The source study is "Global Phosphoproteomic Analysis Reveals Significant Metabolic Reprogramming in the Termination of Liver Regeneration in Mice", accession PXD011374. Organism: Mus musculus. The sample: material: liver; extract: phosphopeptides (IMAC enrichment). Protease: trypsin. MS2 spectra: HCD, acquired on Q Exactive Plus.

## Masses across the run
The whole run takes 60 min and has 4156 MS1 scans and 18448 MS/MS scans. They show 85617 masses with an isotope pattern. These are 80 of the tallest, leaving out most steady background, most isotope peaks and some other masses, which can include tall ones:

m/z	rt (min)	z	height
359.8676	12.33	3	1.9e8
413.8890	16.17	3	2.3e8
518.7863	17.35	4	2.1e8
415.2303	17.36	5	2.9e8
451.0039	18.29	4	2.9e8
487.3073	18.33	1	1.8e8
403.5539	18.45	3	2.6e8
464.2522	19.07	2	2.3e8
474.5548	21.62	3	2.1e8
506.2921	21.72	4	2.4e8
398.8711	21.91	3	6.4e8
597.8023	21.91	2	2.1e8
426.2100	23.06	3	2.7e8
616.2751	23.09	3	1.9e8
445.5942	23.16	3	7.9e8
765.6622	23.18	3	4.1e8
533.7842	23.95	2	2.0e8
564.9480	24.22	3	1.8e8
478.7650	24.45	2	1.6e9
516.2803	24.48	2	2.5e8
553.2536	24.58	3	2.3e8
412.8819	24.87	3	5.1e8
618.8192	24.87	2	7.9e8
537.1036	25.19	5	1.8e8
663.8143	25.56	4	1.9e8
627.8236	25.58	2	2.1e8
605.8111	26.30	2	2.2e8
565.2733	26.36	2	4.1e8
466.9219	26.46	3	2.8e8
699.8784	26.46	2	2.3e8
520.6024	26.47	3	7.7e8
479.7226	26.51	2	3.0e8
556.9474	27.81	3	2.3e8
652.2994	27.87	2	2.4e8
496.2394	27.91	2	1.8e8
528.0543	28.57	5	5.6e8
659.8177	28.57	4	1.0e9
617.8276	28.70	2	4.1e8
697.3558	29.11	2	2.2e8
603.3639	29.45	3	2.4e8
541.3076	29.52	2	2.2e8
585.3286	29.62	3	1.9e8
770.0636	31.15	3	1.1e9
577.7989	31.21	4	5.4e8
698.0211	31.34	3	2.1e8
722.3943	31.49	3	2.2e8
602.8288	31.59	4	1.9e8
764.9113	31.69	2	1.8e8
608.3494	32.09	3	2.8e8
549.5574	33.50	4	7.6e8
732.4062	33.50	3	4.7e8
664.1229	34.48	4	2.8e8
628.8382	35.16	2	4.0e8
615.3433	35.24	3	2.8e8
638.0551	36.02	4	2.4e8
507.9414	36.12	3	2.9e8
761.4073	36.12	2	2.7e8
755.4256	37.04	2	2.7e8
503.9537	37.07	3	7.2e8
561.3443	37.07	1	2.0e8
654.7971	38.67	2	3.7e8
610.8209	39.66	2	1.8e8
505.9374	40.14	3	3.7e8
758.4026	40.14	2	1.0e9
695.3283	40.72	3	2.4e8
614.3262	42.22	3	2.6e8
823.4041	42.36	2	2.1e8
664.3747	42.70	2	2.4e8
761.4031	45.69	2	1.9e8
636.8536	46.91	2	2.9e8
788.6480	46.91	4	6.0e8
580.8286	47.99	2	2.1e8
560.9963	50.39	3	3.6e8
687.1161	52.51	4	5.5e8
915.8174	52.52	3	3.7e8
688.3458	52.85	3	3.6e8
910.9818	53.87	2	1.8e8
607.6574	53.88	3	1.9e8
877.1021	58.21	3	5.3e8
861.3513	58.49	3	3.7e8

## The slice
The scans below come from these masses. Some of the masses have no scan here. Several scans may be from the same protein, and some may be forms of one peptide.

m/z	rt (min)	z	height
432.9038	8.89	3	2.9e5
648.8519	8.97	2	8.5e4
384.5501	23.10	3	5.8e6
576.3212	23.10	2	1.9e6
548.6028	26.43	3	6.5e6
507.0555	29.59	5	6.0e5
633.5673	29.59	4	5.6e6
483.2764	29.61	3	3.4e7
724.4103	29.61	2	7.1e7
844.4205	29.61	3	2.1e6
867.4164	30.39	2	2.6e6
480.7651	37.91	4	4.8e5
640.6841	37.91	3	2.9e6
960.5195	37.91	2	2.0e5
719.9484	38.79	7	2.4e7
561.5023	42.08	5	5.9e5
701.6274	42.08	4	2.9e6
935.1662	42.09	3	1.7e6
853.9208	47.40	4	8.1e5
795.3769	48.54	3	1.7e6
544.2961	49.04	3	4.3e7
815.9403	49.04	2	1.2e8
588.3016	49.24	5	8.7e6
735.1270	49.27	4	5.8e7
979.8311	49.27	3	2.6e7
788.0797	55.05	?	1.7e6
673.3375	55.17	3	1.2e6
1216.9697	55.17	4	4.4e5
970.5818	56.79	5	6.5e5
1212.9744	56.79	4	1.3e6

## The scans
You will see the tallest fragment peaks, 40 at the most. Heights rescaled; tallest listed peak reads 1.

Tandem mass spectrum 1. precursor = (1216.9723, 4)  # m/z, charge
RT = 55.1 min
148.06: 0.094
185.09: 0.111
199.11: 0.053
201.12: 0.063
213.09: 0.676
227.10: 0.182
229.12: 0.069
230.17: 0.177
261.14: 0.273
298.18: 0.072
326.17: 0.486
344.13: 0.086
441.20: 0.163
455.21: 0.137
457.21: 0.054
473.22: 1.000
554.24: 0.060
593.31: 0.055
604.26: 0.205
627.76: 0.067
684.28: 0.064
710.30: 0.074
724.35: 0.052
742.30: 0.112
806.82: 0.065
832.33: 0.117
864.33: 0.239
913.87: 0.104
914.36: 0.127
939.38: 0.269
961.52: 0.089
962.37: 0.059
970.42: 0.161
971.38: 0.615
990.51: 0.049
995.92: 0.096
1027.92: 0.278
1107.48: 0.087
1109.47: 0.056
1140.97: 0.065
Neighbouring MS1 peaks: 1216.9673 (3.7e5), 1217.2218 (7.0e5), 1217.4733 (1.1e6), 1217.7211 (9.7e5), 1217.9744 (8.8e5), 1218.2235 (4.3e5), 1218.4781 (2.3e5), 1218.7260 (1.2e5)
Peptide matches:
1) [TMT6plex]-FSEMMDHM[Oxidation]GGDEDVDLPEVDGADDDS[Phospho]QDS[Phospho]DDEK[TMT6plex]MPDLE: strong
From: Prostaglandin E synthase 3 (Ptges3, Q9R0Q7)
Ion assignments: 148.06: y1, 185.09: internal PD-28, 199.11: internal PE-28, 201.12: internal DL-28, 213.09: internal PD, 227.10: internal PE, 229.12: internal DL, 230.17: whole tag, 261.14: y2, 326.17: internal DLP, 344.13: internal MPD, 441.20: internal PEVD, 455.21: y4-18, 457.21: internal MPDL, 473.22: y4, 593.31: b3, 604.26: y5, 627.76: b8^2+, 724.35: b4, 742.30: b11^2+, 806.82: b12^2+, 864.33: b13^2+, 913.87: b14^2+, 914.36: b14^2+ 13C, 961.52: y6, 962.37: b15-18^2+, 970.42: b6, 971.38: b15^2+, 1027.92: b16^2+, 1107.48: b7, 1140.97: b18^2+

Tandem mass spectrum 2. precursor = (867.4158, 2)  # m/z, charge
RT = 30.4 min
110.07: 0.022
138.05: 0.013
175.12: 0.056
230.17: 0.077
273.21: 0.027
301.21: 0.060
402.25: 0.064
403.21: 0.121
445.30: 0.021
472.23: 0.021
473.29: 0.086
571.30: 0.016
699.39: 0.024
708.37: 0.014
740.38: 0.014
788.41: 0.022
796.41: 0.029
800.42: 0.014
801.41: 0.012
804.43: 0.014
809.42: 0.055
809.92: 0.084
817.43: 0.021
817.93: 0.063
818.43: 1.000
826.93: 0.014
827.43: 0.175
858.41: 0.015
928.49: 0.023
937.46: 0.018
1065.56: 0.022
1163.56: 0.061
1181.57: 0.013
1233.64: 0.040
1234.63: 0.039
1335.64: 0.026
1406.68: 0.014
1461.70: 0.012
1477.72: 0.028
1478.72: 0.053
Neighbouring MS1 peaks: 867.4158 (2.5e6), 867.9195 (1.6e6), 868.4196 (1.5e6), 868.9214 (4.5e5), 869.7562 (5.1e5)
Peptide matches: no confident match

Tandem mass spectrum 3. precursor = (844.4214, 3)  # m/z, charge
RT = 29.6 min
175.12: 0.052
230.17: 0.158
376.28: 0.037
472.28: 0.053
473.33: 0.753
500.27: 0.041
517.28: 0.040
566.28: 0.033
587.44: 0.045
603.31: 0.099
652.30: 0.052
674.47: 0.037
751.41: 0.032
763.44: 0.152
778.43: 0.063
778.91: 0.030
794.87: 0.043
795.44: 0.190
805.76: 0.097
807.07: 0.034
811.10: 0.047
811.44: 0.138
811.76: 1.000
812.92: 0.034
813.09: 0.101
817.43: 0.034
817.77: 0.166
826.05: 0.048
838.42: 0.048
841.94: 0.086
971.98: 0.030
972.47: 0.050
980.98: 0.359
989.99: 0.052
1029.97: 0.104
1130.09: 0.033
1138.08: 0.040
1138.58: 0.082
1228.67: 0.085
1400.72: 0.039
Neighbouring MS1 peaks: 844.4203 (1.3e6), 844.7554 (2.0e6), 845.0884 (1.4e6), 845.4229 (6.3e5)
Peptide matches:
1) [TMT6plex]-K[TMT6plex]SPGGGGNDGDRGS[Phospho]YDPK[TMT6plex]: strong
From: Isoform Alpha of Nectin-2 (Nectin2, P32507-2) (or a close relative)
Ion assignments: 230.17: whole tag, 376.28: y1, 473.33: y2, 517.28: y7-98^2+, 566.28: y7^2+, 603.31: y9-98^2+, 652.30: y9^2+, 674.47: b2, 751.41: y4, 778.91: b12^2+, 811.76: precursor-98^3+, 838.42: precursor-18^3+, 841.94: b14-98^2+, 972.47: b15^2+, 980.98: b16-98^2+, 1029.97: b16^2+, 1228.67: b9, 1400.72: b11

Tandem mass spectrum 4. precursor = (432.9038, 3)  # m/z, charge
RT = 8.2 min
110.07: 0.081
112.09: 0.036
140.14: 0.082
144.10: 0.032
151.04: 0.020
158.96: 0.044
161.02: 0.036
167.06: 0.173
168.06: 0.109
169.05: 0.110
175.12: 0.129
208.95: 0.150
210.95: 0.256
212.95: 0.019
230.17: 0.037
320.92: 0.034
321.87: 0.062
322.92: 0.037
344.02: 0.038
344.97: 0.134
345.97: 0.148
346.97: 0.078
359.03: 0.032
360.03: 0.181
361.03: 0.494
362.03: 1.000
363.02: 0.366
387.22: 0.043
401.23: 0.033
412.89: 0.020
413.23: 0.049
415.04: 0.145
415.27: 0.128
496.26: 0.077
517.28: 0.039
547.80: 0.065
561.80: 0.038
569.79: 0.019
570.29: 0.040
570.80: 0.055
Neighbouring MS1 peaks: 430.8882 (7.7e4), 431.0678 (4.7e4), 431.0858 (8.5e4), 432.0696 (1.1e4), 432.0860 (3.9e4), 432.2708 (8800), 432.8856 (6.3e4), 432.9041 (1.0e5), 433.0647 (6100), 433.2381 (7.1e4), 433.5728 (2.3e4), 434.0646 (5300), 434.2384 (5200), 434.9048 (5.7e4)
Peptide matches:
1) [TMT6plex]-ESAQRPSHR: strong
From: Carboxylesterase 1D (Ces1d, Q8VCT4)
Ion assignments: 110.07: imm H, 112.09: imm R-17, 175.12: y1, 230.17: whole tag, 401.23: b5^2+, 496.26: y4, 517.28: b3, 561.80: b8^2+

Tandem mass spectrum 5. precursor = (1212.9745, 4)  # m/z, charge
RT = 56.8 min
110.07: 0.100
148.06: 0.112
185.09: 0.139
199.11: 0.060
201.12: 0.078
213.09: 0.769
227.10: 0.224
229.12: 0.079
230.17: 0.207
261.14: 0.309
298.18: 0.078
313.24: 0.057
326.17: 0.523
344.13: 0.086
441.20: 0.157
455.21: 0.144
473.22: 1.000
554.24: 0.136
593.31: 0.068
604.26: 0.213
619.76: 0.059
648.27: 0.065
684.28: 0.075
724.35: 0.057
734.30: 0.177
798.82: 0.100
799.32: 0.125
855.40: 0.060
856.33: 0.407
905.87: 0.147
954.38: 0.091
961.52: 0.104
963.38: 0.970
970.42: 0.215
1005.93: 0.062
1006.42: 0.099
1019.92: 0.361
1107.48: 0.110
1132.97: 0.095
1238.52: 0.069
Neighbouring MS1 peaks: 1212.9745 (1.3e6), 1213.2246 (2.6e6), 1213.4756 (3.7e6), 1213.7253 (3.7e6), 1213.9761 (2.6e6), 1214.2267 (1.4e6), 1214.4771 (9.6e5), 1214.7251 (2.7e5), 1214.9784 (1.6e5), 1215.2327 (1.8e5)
Compared with scan 1, this peptide measures about 15.99 Da lighter. Shared peaks include scan 1's b4, b6, b7, y1, y2, y4, y5 and y6. Moved by the same mass, divided by the ion's charge: that scan's b8^2+ to 619.76, b11^2+ to 734.30, b12^2+ to 798.82, b13^2+ to 856.33, b14^2+ to 905.87.
Peptide matches:
1) [TMT6plex]-FSEMMDHMGGDEDVDLPEVDGADDDS[Phospho]QDS[Phospho]DDEK[TMT6plex]MPDLE: very strong
From: Prostaglandin E synthase 3 (Ptges3, Q9R0Q7)
Ion assignments: 110.07: imm H, 148.06: y1, 185.09: internal PD-28, 199.11: internal PE-28, 201.12: internal DL-28, 213.09: internal PD, 227.10: internal PE, 229.12: internal DL, 230.17: whole tag, 261.14: y2, 326.17: internal DLP, 344.13: internal MPD, 441.20: internal PEVD, 455.21: y4-18, 473.22: y4, 554.24: b7^2+, 593.31: b3, 604.26: y5, 619.76: b8^2+, 648.27: b9^2+, 724.35: b4, 734.30: b11^2+, 798.82: b12^2+, 799.32: b12^2+ 13C, 855.40: b5, 856.33: b13^2+, 905.87: b14^2+, 954.38: b15-18^2+, 961.52: y6, 963.38: b15^2+, 970.42: b6, 1019.92: b16^2+, 1107.48: b7, 1132.97: b18^2+, 1238.52: b8

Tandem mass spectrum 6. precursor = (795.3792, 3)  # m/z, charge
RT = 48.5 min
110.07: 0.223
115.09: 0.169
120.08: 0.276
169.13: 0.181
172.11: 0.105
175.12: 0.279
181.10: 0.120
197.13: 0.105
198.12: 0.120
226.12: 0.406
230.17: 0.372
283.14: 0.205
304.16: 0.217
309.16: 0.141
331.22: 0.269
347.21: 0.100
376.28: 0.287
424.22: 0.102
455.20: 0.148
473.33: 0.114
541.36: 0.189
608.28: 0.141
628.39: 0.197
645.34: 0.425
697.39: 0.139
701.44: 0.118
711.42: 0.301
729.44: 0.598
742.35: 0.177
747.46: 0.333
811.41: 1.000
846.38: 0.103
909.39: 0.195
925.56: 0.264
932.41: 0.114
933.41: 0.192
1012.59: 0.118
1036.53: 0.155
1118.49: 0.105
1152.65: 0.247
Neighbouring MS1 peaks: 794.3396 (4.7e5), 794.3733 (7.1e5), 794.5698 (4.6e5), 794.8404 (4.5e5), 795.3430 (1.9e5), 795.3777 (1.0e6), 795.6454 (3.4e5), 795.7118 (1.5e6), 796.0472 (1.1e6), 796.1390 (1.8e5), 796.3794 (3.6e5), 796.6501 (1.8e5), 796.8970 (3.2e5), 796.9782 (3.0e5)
Peptide matches:
1) [TMT6plex]-TPISTPVSGT[Phospho]PQPS[Phospho]PMIER: strong
From: BAR/IMD domain-containing adapter protein 2-like 1 (Baiap2l1, Q9DBJ3)
Ion assignments: 169.13: internal PV-28, 175.12: y1, 197.13: internal PV, 198.12: internal PQ-28, 226.12: internal PQ, 230.17: whole tag, 304.16: y2, 331.22: b1, 455.20: y7^2+, 541.36: b3, 628.39: b4, 645.34: y5, 701.44: a5, 711.42: b5-18, 729.44: b5, 811.41: y7-98, 909.39: y7, 925.56: b7, 1012.59: b8, 1036.53: y9-98, 1152.65: b10-98

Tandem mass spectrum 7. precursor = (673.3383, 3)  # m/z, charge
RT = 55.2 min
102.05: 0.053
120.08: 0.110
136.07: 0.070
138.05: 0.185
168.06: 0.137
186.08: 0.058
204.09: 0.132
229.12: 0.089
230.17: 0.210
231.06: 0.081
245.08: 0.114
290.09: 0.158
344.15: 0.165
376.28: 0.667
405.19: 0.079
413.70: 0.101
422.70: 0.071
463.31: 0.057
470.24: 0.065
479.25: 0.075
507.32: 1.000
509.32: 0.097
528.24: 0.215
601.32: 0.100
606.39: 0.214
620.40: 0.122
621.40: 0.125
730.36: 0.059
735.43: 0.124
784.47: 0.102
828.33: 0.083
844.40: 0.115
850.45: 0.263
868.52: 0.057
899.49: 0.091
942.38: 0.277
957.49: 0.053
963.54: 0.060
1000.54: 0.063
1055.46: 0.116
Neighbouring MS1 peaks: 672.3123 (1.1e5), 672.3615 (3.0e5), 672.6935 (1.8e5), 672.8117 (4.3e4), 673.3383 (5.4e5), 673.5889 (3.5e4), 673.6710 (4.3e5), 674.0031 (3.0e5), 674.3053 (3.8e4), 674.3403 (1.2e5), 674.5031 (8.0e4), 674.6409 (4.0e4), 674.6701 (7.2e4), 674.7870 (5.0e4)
Peptide matches:
1) [TMT6plex]-SSS[Phospho]QENLLDEVMK[TMT6plex]: very weak
2) [TMT6plex]-SS[Phospho]SQENLLDEVMK[TMT6plex]: very weak
3) [TMT6plex]-S[Phospho]SSQENLLDEVMK[TMT6plex]: very weak
Same sequence; the site is what is uncertain.
From: Girdin (Ccdc88a, Q5SNZ0)
Ion assignments for the leading candidate: 229.12: internal LD, 230.17: whole tag, 245.08: internal DE, 344.15: internal DEV, 376.28: y1, 507.32: y2, 601.32: b4-98, 606.39: y3, 730.36: b5-98, 735.43: y4, 828.33: b5, 844.40: b6-98, 850.45: y5, 942.38: b6, 957.49: b7-98, 963.54: y6, 1055.46: b7

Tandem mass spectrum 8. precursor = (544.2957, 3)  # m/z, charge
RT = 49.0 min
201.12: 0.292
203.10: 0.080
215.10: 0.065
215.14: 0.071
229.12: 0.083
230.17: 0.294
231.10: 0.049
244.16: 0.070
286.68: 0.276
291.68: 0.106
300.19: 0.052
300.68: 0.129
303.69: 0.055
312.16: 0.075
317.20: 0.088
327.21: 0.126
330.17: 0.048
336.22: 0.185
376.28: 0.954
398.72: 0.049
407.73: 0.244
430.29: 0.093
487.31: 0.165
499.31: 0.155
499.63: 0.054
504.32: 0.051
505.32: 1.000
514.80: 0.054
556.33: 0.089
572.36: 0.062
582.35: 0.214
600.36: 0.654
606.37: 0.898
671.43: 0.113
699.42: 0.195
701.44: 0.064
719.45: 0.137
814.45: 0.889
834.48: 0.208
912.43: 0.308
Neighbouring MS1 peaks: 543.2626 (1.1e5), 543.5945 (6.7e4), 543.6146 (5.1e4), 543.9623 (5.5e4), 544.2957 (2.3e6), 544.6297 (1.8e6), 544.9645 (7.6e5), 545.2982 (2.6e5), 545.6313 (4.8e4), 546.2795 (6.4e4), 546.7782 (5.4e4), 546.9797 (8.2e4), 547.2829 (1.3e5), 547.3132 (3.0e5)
Peptide matches:
1) [TMT6plex]-SIS[Phospho]TVDLTEK[TMT6plex]: strong
2) [TMT6plex]-SIST[Phospho]VDLTEK[TMT6plex]: very weak
Same sequence; the site is what is uncertain.
From: BAR/IMD domain-containing adapter protein 2-like 1 (Baiap2l1, Q9DBJ3)
Ion assignments for the leading candidate: 201.12: internal TV, 203.10: internal TE-28, 215.10: internal VD, 215.14: internal LT, 229.12: internal DL, 230.17: whole tag, 231.10: internal TE, 244.16: y2-18^2+, 303.69: y3^2+, 312.16: internal DLT-18, 317.20: b1, 330.17: internal DLT, 376.28: y1, 430.29: b2, 487.31: y2-18, 499.31: b3-98, 505.32: y2, 600.36: b4-98, 606.37: y3, 699.42: b5-98, 701.44: y4-18, 719.45: y4, 814.45: b6-98, 834.48: y5, 912.43: b6

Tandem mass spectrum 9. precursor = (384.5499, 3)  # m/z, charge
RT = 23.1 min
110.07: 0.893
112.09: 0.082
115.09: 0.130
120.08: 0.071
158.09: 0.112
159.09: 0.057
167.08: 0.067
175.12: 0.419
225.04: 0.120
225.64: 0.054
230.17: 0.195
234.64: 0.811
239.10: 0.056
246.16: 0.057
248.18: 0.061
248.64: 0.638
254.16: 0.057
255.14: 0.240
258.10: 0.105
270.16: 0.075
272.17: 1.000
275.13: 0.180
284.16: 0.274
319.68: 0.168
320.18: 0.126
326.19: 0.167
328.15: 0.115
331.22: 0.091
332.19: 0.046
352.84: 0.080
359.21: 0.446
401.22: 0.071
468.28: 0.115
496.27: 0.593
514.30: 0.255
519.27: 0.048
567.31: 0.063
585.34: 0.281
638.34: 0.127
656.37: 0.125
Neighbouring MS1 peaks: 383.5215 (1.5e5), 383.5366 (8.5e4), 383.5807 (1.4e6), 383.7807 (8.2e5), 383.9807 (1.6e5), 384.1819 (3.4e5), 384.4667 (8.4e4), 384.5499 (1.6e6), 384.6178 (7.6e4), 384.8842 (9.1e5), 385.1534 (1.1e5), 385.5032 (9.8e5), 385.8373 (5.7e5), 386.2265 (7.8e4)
Peptide matches:
1) [TMT6plex]-EHAALEPR: very strong
From: Aconitate hydratase, mitochondrial (Aco2, Q99KI0)
Ion assignments: 110.07: imm H, 112.09: imm R-17, 158.09: y1-17, 175.12: y1, 230.17: whole tag, 248.64: b2^2+, 254.16: y2-18, 255.14: y2-17, 272.17: y2, 284.16: b3^2+, 319.68: b4^2+, 331.22: a1, 359.21: b1, 401.22: y3, 468.28: a2, 496.27: b2, 514.30: y4, 567.31: b3, 585.34: y5, 638.34: b4, 656.37: y6

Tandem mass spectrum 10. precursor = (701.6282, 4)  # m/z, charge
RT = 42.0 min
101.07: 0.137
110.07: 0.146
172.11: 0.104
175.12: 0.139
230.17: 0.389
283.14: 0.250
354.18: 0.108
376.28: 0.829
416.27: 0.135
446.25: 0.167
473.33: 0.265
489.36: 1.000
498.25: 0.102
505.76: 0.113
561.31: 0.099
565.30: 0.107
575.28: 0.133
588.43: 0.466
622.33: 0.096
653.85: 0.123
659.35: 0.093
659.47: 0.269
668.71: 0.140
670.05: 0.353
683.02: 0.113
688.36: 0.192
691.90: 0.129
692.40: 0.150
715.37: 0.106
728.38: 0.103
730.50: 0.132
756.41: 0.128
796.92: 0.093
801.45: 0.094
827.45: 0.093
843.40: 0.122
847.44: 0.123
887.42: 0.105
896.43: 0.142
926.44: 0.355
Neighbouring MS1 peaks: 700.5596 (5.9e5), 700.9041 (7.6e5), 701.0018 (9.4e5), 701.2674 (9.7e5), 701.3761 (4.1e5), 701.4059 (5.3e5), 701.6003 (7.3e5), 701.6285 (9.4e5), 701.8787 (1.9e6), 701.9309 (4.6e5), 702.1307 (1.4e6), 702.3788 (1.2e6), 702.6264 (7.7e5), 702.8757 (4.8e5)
Peptide matches:
1) [TMT6plex]-DTPGQDT[Phospho]PPK[TMT6plex]DTPGQAAVLK[TMT6plex]: strong
From: Uncharacterized protein C6orf132 homolog (Q91Z58)
Ion assignments: 101.07: imm Q, 230.17: whole tag, 283.14: internal PGQ, 354.18: internal PGQA, 376.28: y1, 446.25: b2, 489.36: y2, 588.43: y3, 659.47: y4, 728.38: b5, 730.50: y5, 796.92: b11-98^2+, 843.40: b6, 847.44: b12-98^2+, 887.42: b12-18^2+, 896.43: b12^2+, 926.44: b7-98

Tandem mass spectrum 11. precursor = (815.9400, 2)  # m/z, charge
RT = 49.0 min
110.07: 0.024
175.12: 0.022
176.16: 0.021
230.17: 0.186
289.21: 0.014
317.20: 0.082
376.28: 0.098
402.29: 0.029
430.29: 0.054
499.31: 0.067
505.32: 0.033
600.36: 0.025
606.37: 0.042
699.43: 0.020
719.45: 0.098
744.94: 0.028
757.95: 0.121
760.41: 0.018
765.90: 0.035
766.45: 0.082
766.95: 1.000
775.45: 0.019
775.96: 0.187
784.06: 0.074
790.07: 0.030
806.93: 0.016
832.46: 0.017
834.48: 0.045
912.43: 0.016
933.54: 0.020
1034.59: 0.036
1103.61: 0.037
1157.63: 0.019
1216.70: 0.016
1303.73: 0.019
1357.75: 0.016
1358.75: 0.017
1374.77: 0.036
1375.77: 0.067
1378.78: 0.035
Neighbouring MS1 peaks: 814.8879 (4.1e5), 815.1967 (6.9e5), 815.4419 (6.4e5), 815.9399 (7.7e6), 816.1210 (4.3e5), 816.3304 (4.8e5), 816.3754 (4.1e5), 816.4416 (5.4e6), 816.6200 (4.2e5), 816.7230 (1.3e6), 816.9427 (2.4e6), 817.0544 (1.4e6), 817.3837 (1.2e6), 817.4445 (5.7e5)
Same neutral mass as scan 8, at another charge and at about the same time. The peaks in common include scan 8's b1, b2, b6, y1, y2, y3, y4 and y5.
Peptide matches:
1) [TMT6plex]-SIS[Phospho]TVDLTEK[TMT6plex]: very strong
From: BAR/IMD domain-containing adapter protein 2-like 1 (Baiap2l1, Q9DBJ3)
Ion assignments: 230.17: whole tag, 289.21: a1, 317.20: b1, 376.28: y1, 402.29: a2, 430.29: b2, 499.31: b3-98, 505.32: y2, 600.36: b4-98, 606.37: y3, 699.43: b5-98, 719.45: y4, 766.95: precursor-98^2+, 806.93: precursor-18^2+, 834.48: y5, 912.43: b6, 933.54: y6, 1034.59: y7, 1103.61: y8-98, 1157.63: b9-98, 1216.70: y9-98

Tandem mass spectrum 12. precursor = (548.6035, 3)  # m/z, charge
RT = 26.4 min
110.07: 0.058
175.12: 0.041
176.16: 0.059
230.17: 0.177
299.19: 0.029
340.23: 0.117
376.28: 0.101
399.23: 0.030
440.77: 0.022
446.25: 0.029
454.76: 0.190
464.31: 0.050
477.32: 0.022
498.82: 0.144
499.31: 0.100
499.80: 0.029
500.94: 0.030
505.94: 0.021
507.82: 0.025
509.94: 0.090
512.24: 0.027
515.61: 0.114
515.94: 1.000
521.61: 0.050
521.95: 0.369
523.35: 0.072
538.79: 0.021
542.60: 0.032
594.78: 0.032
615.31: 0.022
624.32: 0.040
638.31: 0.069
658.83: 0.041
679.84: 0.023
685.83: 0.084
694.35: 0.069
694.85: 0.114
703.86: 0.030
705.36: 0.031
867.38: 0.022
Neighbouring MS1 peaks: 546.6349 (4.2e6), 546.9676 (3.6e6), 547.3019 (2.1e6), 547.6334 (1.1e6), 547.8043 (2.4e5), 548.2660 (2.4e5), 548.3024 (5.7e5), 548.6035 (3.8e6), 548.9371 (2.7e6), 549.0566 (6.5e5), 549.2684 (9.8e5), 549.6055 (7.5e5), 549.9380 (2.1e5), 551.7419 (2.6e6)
Peptide matches:
1) [TMT6plex]-S[Phospho]HSDNDRFK[TMT6plex]: strong
2) [TMT6plex]-SHS[Phospho]DNDRFK[TMT6plex]: very weak
Same sequence; the site is what is uncertain.
From: Serine/arginine-rich splicing factor 10 (Srsf10, Q9R0U0)
Ion assignments for the leading candidate: 230.17: whole tag, 340.23: y3^2+, 376.28: y1, 446.25: y5-17^2+, 454.76: y5^2+, 512.24: b7-98^2+, 515.94: precursor-98^3+, 523.35: y2, 542.60: precursor-18^3+, 615.31: y8-18^2+, 624.32: y8^2+, 638.31: b4-98, 867.38: b6-98

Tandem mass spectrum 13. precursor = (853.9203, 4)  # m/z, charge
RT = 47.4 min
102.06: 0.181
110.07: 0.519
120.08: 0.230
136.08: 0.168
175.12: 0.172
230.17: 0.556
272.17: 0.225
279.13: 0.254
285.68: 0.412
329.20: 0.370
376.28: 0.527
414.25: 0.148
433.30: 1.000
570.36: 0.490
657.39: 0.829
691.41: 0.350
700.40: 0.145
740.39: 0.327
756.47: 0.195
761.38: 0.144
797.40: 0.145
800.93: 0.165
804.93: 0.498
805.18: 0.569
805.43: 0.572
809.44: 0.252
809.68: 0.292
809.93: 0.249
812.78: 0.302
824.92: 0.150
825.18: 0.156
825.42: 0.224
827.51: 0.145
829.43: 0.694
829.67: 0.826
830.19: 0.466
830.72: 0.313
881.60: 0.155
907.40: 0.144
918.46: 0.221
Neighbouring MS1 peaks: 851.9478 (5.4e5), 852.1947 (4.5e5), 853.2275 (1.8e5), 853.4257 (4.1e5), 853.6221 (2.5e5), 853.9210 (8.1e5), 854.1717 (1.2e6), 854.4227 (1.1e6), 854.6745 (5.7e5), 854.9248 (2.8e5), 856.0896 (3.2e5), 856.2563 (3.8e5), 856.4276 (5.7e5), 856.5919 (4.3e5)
Peptide matches:
1) [TMT6plex]-RINSS[Phospho]GK[TMT6plex]ES[Phospho]PGSSEFFQEAVSHGK[TMT6plex]: weak
2) [TMT6plex]-RINS[Phospho]SGK[TMT6plex]ES[Phospho]PGSSEFFQEAVSHGK[TMT6plex]: very weak
3) [TMT6plex]-RINSSGK[TMT6plex]ES[Phospho]PGSS[Phospho]EFFQEAVSHGK[TMT6plex]: very weak
4) [TMT6plex]-RINSSGK[TMT6plex]ES[Phospho]PGS[Phospho]SEFFQEAVSHGK[TMT6plex]: very weak
Same sequence; the site is what is uncertain.
From: Mesoderm induction early response protein 1 (Mier1, Q5UAK0), if the peptide is right
Ion assignments for the leading candidate: 102.06: imm E, 110.07: imm H, 120.08: imm F, 230.17: whole tag, 285.68: y3^2+, 329.20: y4^2+, 376.28: y1, 414.25: y6^2+, 433.30: y2, 570.36: y3, 657.39: y4, 740.39: b9-98^2+, 829.43: precursor-98^4+, 829.67: precursor-98^4+ 13C, 918.46: y15^2+

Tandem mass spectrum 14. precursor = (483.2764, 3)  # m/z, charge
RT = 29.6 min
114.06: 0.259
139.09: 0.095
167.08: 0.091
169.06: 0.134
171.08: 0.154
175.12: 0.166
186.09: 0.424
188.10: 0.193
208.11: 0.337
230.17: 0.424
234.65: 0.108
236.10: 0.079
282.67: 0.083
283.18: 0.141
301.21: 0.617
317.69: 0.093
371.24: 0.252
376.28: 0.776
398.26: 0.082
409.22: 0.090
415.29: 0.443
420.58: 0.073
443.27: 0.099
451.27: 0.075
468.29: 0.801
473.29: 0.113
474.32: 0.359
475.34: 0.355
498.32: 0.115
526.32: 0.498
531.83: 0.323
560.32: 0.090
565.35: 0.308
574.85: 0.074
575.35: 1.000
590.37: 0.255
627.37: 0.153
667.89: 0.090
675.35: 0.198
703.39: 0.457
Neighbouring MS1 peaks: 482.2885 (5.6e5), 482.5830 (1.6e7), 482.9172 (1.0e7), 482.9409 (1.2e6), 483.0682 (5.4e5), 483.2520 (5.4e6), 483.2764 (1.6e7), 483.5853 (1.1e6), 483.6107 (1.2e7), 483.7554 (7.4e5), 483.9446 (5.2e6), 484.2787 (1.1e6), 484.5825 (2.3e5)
Peptide matches:
1) [Acetyl]-AGQSDK[TMT6plex]DVK[TMT6plex]: very strong
From: Cytochrome b5 (Cyb5a, P56395)
Ion assignments: 114.06: b1, 171.08: b2, 230.17: whole tag, 376.28: y1, 474.32: y4^2+, 475.34: y2, 531.83: y5^2+, 560.32: internal SDK[TMT6plex], 575.35: y6^2+, 590.37: y3, 667.89: y8^2+, 675.35: internal SDK[TMT6plex]D

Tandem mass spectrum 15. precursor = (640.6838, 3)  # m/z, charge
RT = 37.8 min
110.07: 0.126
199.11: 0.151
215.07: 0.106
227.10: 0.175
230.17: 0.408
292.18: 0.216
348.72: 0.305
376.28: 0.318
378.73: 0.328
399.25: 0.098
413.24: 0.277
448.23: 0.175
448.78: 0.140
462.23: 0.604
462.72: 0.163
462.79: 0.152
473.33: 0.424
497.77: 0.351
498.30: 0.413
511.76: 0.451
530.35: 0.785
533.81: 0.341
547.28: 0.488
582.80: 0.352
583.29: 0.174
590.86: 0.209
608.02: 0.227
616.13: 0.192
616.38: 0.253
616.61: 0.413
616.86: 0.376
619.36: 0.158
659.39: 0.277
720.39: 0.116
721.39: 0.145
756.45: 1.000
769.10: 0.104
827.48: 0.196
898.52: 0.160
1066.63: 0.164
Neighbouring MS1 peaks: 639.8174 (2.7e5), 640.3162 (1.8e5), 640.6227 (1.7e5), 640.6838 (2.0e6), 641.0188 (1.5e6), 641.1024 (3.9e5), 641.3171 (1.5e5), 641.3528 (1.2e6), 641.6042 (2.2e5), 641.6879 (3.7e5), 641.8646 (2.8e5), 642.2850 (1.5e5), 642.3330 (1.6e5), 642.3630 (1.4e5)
Peptide matches:
1) [TMT6plex]-RQS[Phospho]LEVAAPEGPK[TMT6plex]: very strong
From: Epithelial-stromal interaction protein 1 (Epsti1, Q8VDI1)
Ion assignments: 199.11: internal PE-28, 227.10: internal PE, 230.17: whole tag, 292.18: b3-98^2+, 348.72: b4-98^2+, 376.28: y1, 378.73: y5^2+, 413.24: b5-98^2+, 462.23: b5^2+, 473.33: y2, 498.30: b7-98^2+, 511.76: b6^2+, 530.35: y3, 533.81: b8-98^2+, 547.28: b7^2+, 582.80: b8^2+, 608.02: precursor-98^3+, 659.39: y4, 756.45: y5, 827.48: y6, 898.52: y7, 1066.63: b8-98

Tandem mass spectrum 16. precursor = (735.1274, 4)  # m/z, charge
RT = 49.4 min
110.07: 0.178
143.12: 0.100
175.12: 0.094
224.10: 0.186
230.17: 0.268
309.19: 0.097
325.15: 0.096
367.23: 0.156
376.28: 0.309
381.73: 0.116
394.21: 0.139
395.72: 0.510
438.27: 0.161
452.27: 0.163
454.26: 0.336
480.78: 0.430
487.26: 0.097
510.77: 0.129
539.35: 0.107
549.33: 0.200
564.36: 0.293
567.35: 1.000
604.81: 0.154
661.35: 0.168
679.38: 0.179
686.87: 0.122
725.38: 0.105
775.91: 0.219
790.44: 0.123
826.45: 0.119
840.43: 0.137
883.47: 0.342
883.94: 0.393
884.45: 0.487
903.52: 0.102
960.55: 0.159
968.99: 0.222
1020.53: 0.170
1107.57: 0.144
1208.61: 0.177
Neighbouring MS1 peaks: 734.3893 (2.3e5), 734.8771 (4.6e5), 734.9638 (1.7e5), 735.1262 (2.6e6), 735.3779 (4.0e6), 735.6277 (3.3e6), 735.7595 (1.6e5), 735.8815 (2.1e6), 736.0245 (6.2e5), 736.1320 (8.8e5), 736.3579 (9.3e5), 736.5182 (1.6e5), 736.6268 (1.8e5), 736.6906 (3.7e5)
Peptide matches:
1) [TMT6plex]-HSLPS[Phospho]GLGLSETQITSHGFDSTK[TMT6plex]: very strong
From: Arfaptin-1 (Arfip1, G5E8V9)
Ion assignments: 110.07: imm H, 230.17: whole tag, 367.23: b1, 376.28: y1, 395.72: b6-98^2+, 452.27: b7-98^2+, 454.26: b2, 480.78: b8-98^2+, 510.77: y7^2+, 539.35: a3, 549.33: b3-18, 564.36: y3, 567.35: b3, 604.81: y9^2+, 661.35: y10^2+, 679.38: y4, 725.38: y11^2+, 775.91: y12^2+, 790.44: b6-98, 826.45: y5, 840.43: y13^2+, 883.47: y6, 883.94: y14^2+, 884.45: y14^2+ 13C, 903.52: b7-98, 960.55: b8-98, 968.99: y16^2+, 1020.53: y7, 1107.57: y8, 1208.61: y9

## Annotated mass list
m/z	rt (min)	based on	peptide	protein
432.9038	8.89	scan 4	[TMT6plex]-ESAQRPSHR	Ces1d
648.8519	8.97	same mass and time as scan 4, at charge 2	[TMT6plex]-ESAQRPSHR	Ces1d
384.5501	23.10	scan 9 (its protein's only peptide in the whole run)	[TMT6plex]-EHAALEPR	Aco2 (rests on one peptide)
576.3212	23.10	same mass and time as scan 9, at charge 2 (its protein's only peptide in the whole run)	[TMT6plex]-EHAALEPR	Aco2 (rests on one peptide)
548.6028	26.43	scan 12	[TMT6plex]-S[Phospho]HSDNDRFK[TMT6plex] (site uncertain)	Srsf10
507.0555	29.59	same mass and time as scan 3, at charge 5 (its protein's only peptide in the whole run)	[TMT6plex]-K[TMT6plex]SPGGGGNDGDRGS[Phospho]YDPK[TMT6plex]	Nectin2 (or a close relative) (rests on one peptide)
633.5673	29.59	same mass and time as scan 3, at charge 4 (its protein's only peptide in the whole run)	[TMT6plex]-K[TMT6plex]SPGGGGNDGDRGS[Phospho]YDPK[TMT6plex]	Nectin2 (or a close relative) (rests on one peptide)
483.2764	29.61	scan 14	[Acetyl]-AGQSDK[TMT6plex]DVK[TMT6plex]	Cyb5a
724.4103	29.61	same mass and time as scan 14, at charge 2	[Acetyl]-AGQSDK[TMT6plex]DVK[TMT6plex]	Cyb5a
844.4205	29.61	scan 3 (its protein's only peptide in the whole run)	[TMT6plex]-K[TMT6plex]SPGGGGNDGDRGS[Phospho]YDPK[TMT6plex]	Nectin2 (or a close relative) (rests on one peptide)
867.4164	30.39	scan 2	no label	-
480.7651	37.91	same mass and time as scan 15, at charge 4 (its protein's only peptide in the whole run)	[TMT6plex]-RQS[Phospho]LEVAAPEGPK[TMT6plex]	Epsti1 (rests on one peptide)
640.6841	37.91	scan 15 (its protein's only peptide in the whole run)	[TMT6plex]-RQS[Phospho]LEVAAPEGPK[TMT6plex]	Epsti1 (rests on one peptide)
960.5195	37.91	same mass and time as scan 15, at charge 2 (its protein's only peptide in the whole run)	[TMT6plex]-RQS[Phospho]LEVAAPEGPK[TMT6plex]	Epsti1 (rests on one peptide)
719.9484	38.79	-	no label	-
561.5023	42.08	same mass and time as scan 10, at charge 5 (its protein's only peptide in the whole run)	[TMT6plex]-DTPGQDT[Phospho]PPK[TMT6plex]DTPGQAAVLK[TMT6plex]	Uncharacterized protein C6orf132 homolog (Q91Z58) (rests on one peptide)
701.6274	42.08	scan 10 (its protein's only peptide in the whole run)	[TMT6plex]-DTPGQDT[Phospho]PPK[TMT6plex]DTPGQAAVLK[TMT6plex]	Uncharacterized protein C6orf132 homolog (Q91Z58) (rests on one peptide)
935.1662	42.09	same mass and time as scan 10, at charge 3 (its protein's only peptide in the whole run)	[TMT6plex]-DTPGQDT[Phospho]PPK[TMT6plex]DTPGQAAVLK[TMT6plex]	Uncharacterized protein C6orf132 homolog (Q91Z58) (rests on one peptide)
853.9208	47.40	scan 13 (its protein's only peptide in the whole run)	[TMT6plex]-RINSS[Phospho]GK[TMT6plex]ES[Phospho]PGSSEFFQEAVSHGK[TMT6plex] (only a guess)	Mier1, if the peptide is right (rests on one peptide)
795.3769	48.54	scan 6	[TMT6plex]-TPISTPVSGT[Phospho]PQPS[Phospho]PMIER	Baiap2l1
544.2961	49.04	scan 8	[TMT6plex]-SIS[Phospho]TVDLTEK[TMT6plex] (site uncertain)	Baiap2l1
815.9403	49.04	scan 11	[TMT6plex]-SIS[Phospho]TVDLTEK[TMT6plex]	Baiap2l1
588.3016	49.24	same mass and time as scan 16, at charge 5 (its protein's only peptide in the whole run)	[TMT6plex]-HSLPS[Phospho]GLGLSETQITSHGFDSTK[TMT6plex]	Arfip1 (rests on one peptide)
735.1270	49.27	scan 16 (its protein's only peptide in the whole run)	[TMT6plex]-HSLPS[Phospho]GLGLSETQITSHGFDSTK[TMT6plex]	Arfip1 (rests on one peptide)
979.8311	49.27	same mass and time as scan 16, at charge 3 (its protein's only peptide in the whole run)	[TMT6plex]-HSLPS[Phospho]GLGLSETQITSHGFDSTK[TMT6plex]	Arfip1 (rests on one peptide)
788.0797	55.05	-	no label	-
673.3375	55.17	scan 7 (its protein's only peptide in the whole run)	[TMT6plex]-SSS[Phospho]QENLLDEVMK[TMT6plex] (site uncertain)	Ccdc88a (rests on one peptide)
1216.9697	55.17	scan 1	[TMT6plex]-FSEMMDHM[Oxidation]GGDEDVDLPEVDGADDDS[Phospho]QDS[Phospho]DDEK[TMT6plex]MPDLE	Ptges3
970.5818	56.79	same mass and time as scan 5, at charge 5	[TMT6plex]-FSEMMDHMGGDEDVDLPEVDGADDDS[Phospho]QDS[Phospho]DDEK[TMT6plex]MPDLE	Ptges3
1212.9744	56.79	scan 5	[TMT6plex]-FSEMMDHMGGDEDVDLPEVDGADDDS[Phospho]QDS[Phospho]DDEK[TMT6plex]MPDLE	Ptges3

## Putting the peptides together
- Scans 6, 8 and 11: 2 peptides of BAR/IMD domain-containing adapter protein 2-like 1 (Baiap2l1, Q9DBJ3). These scans cover residues 248-266 and 419-428 of its 514 residues.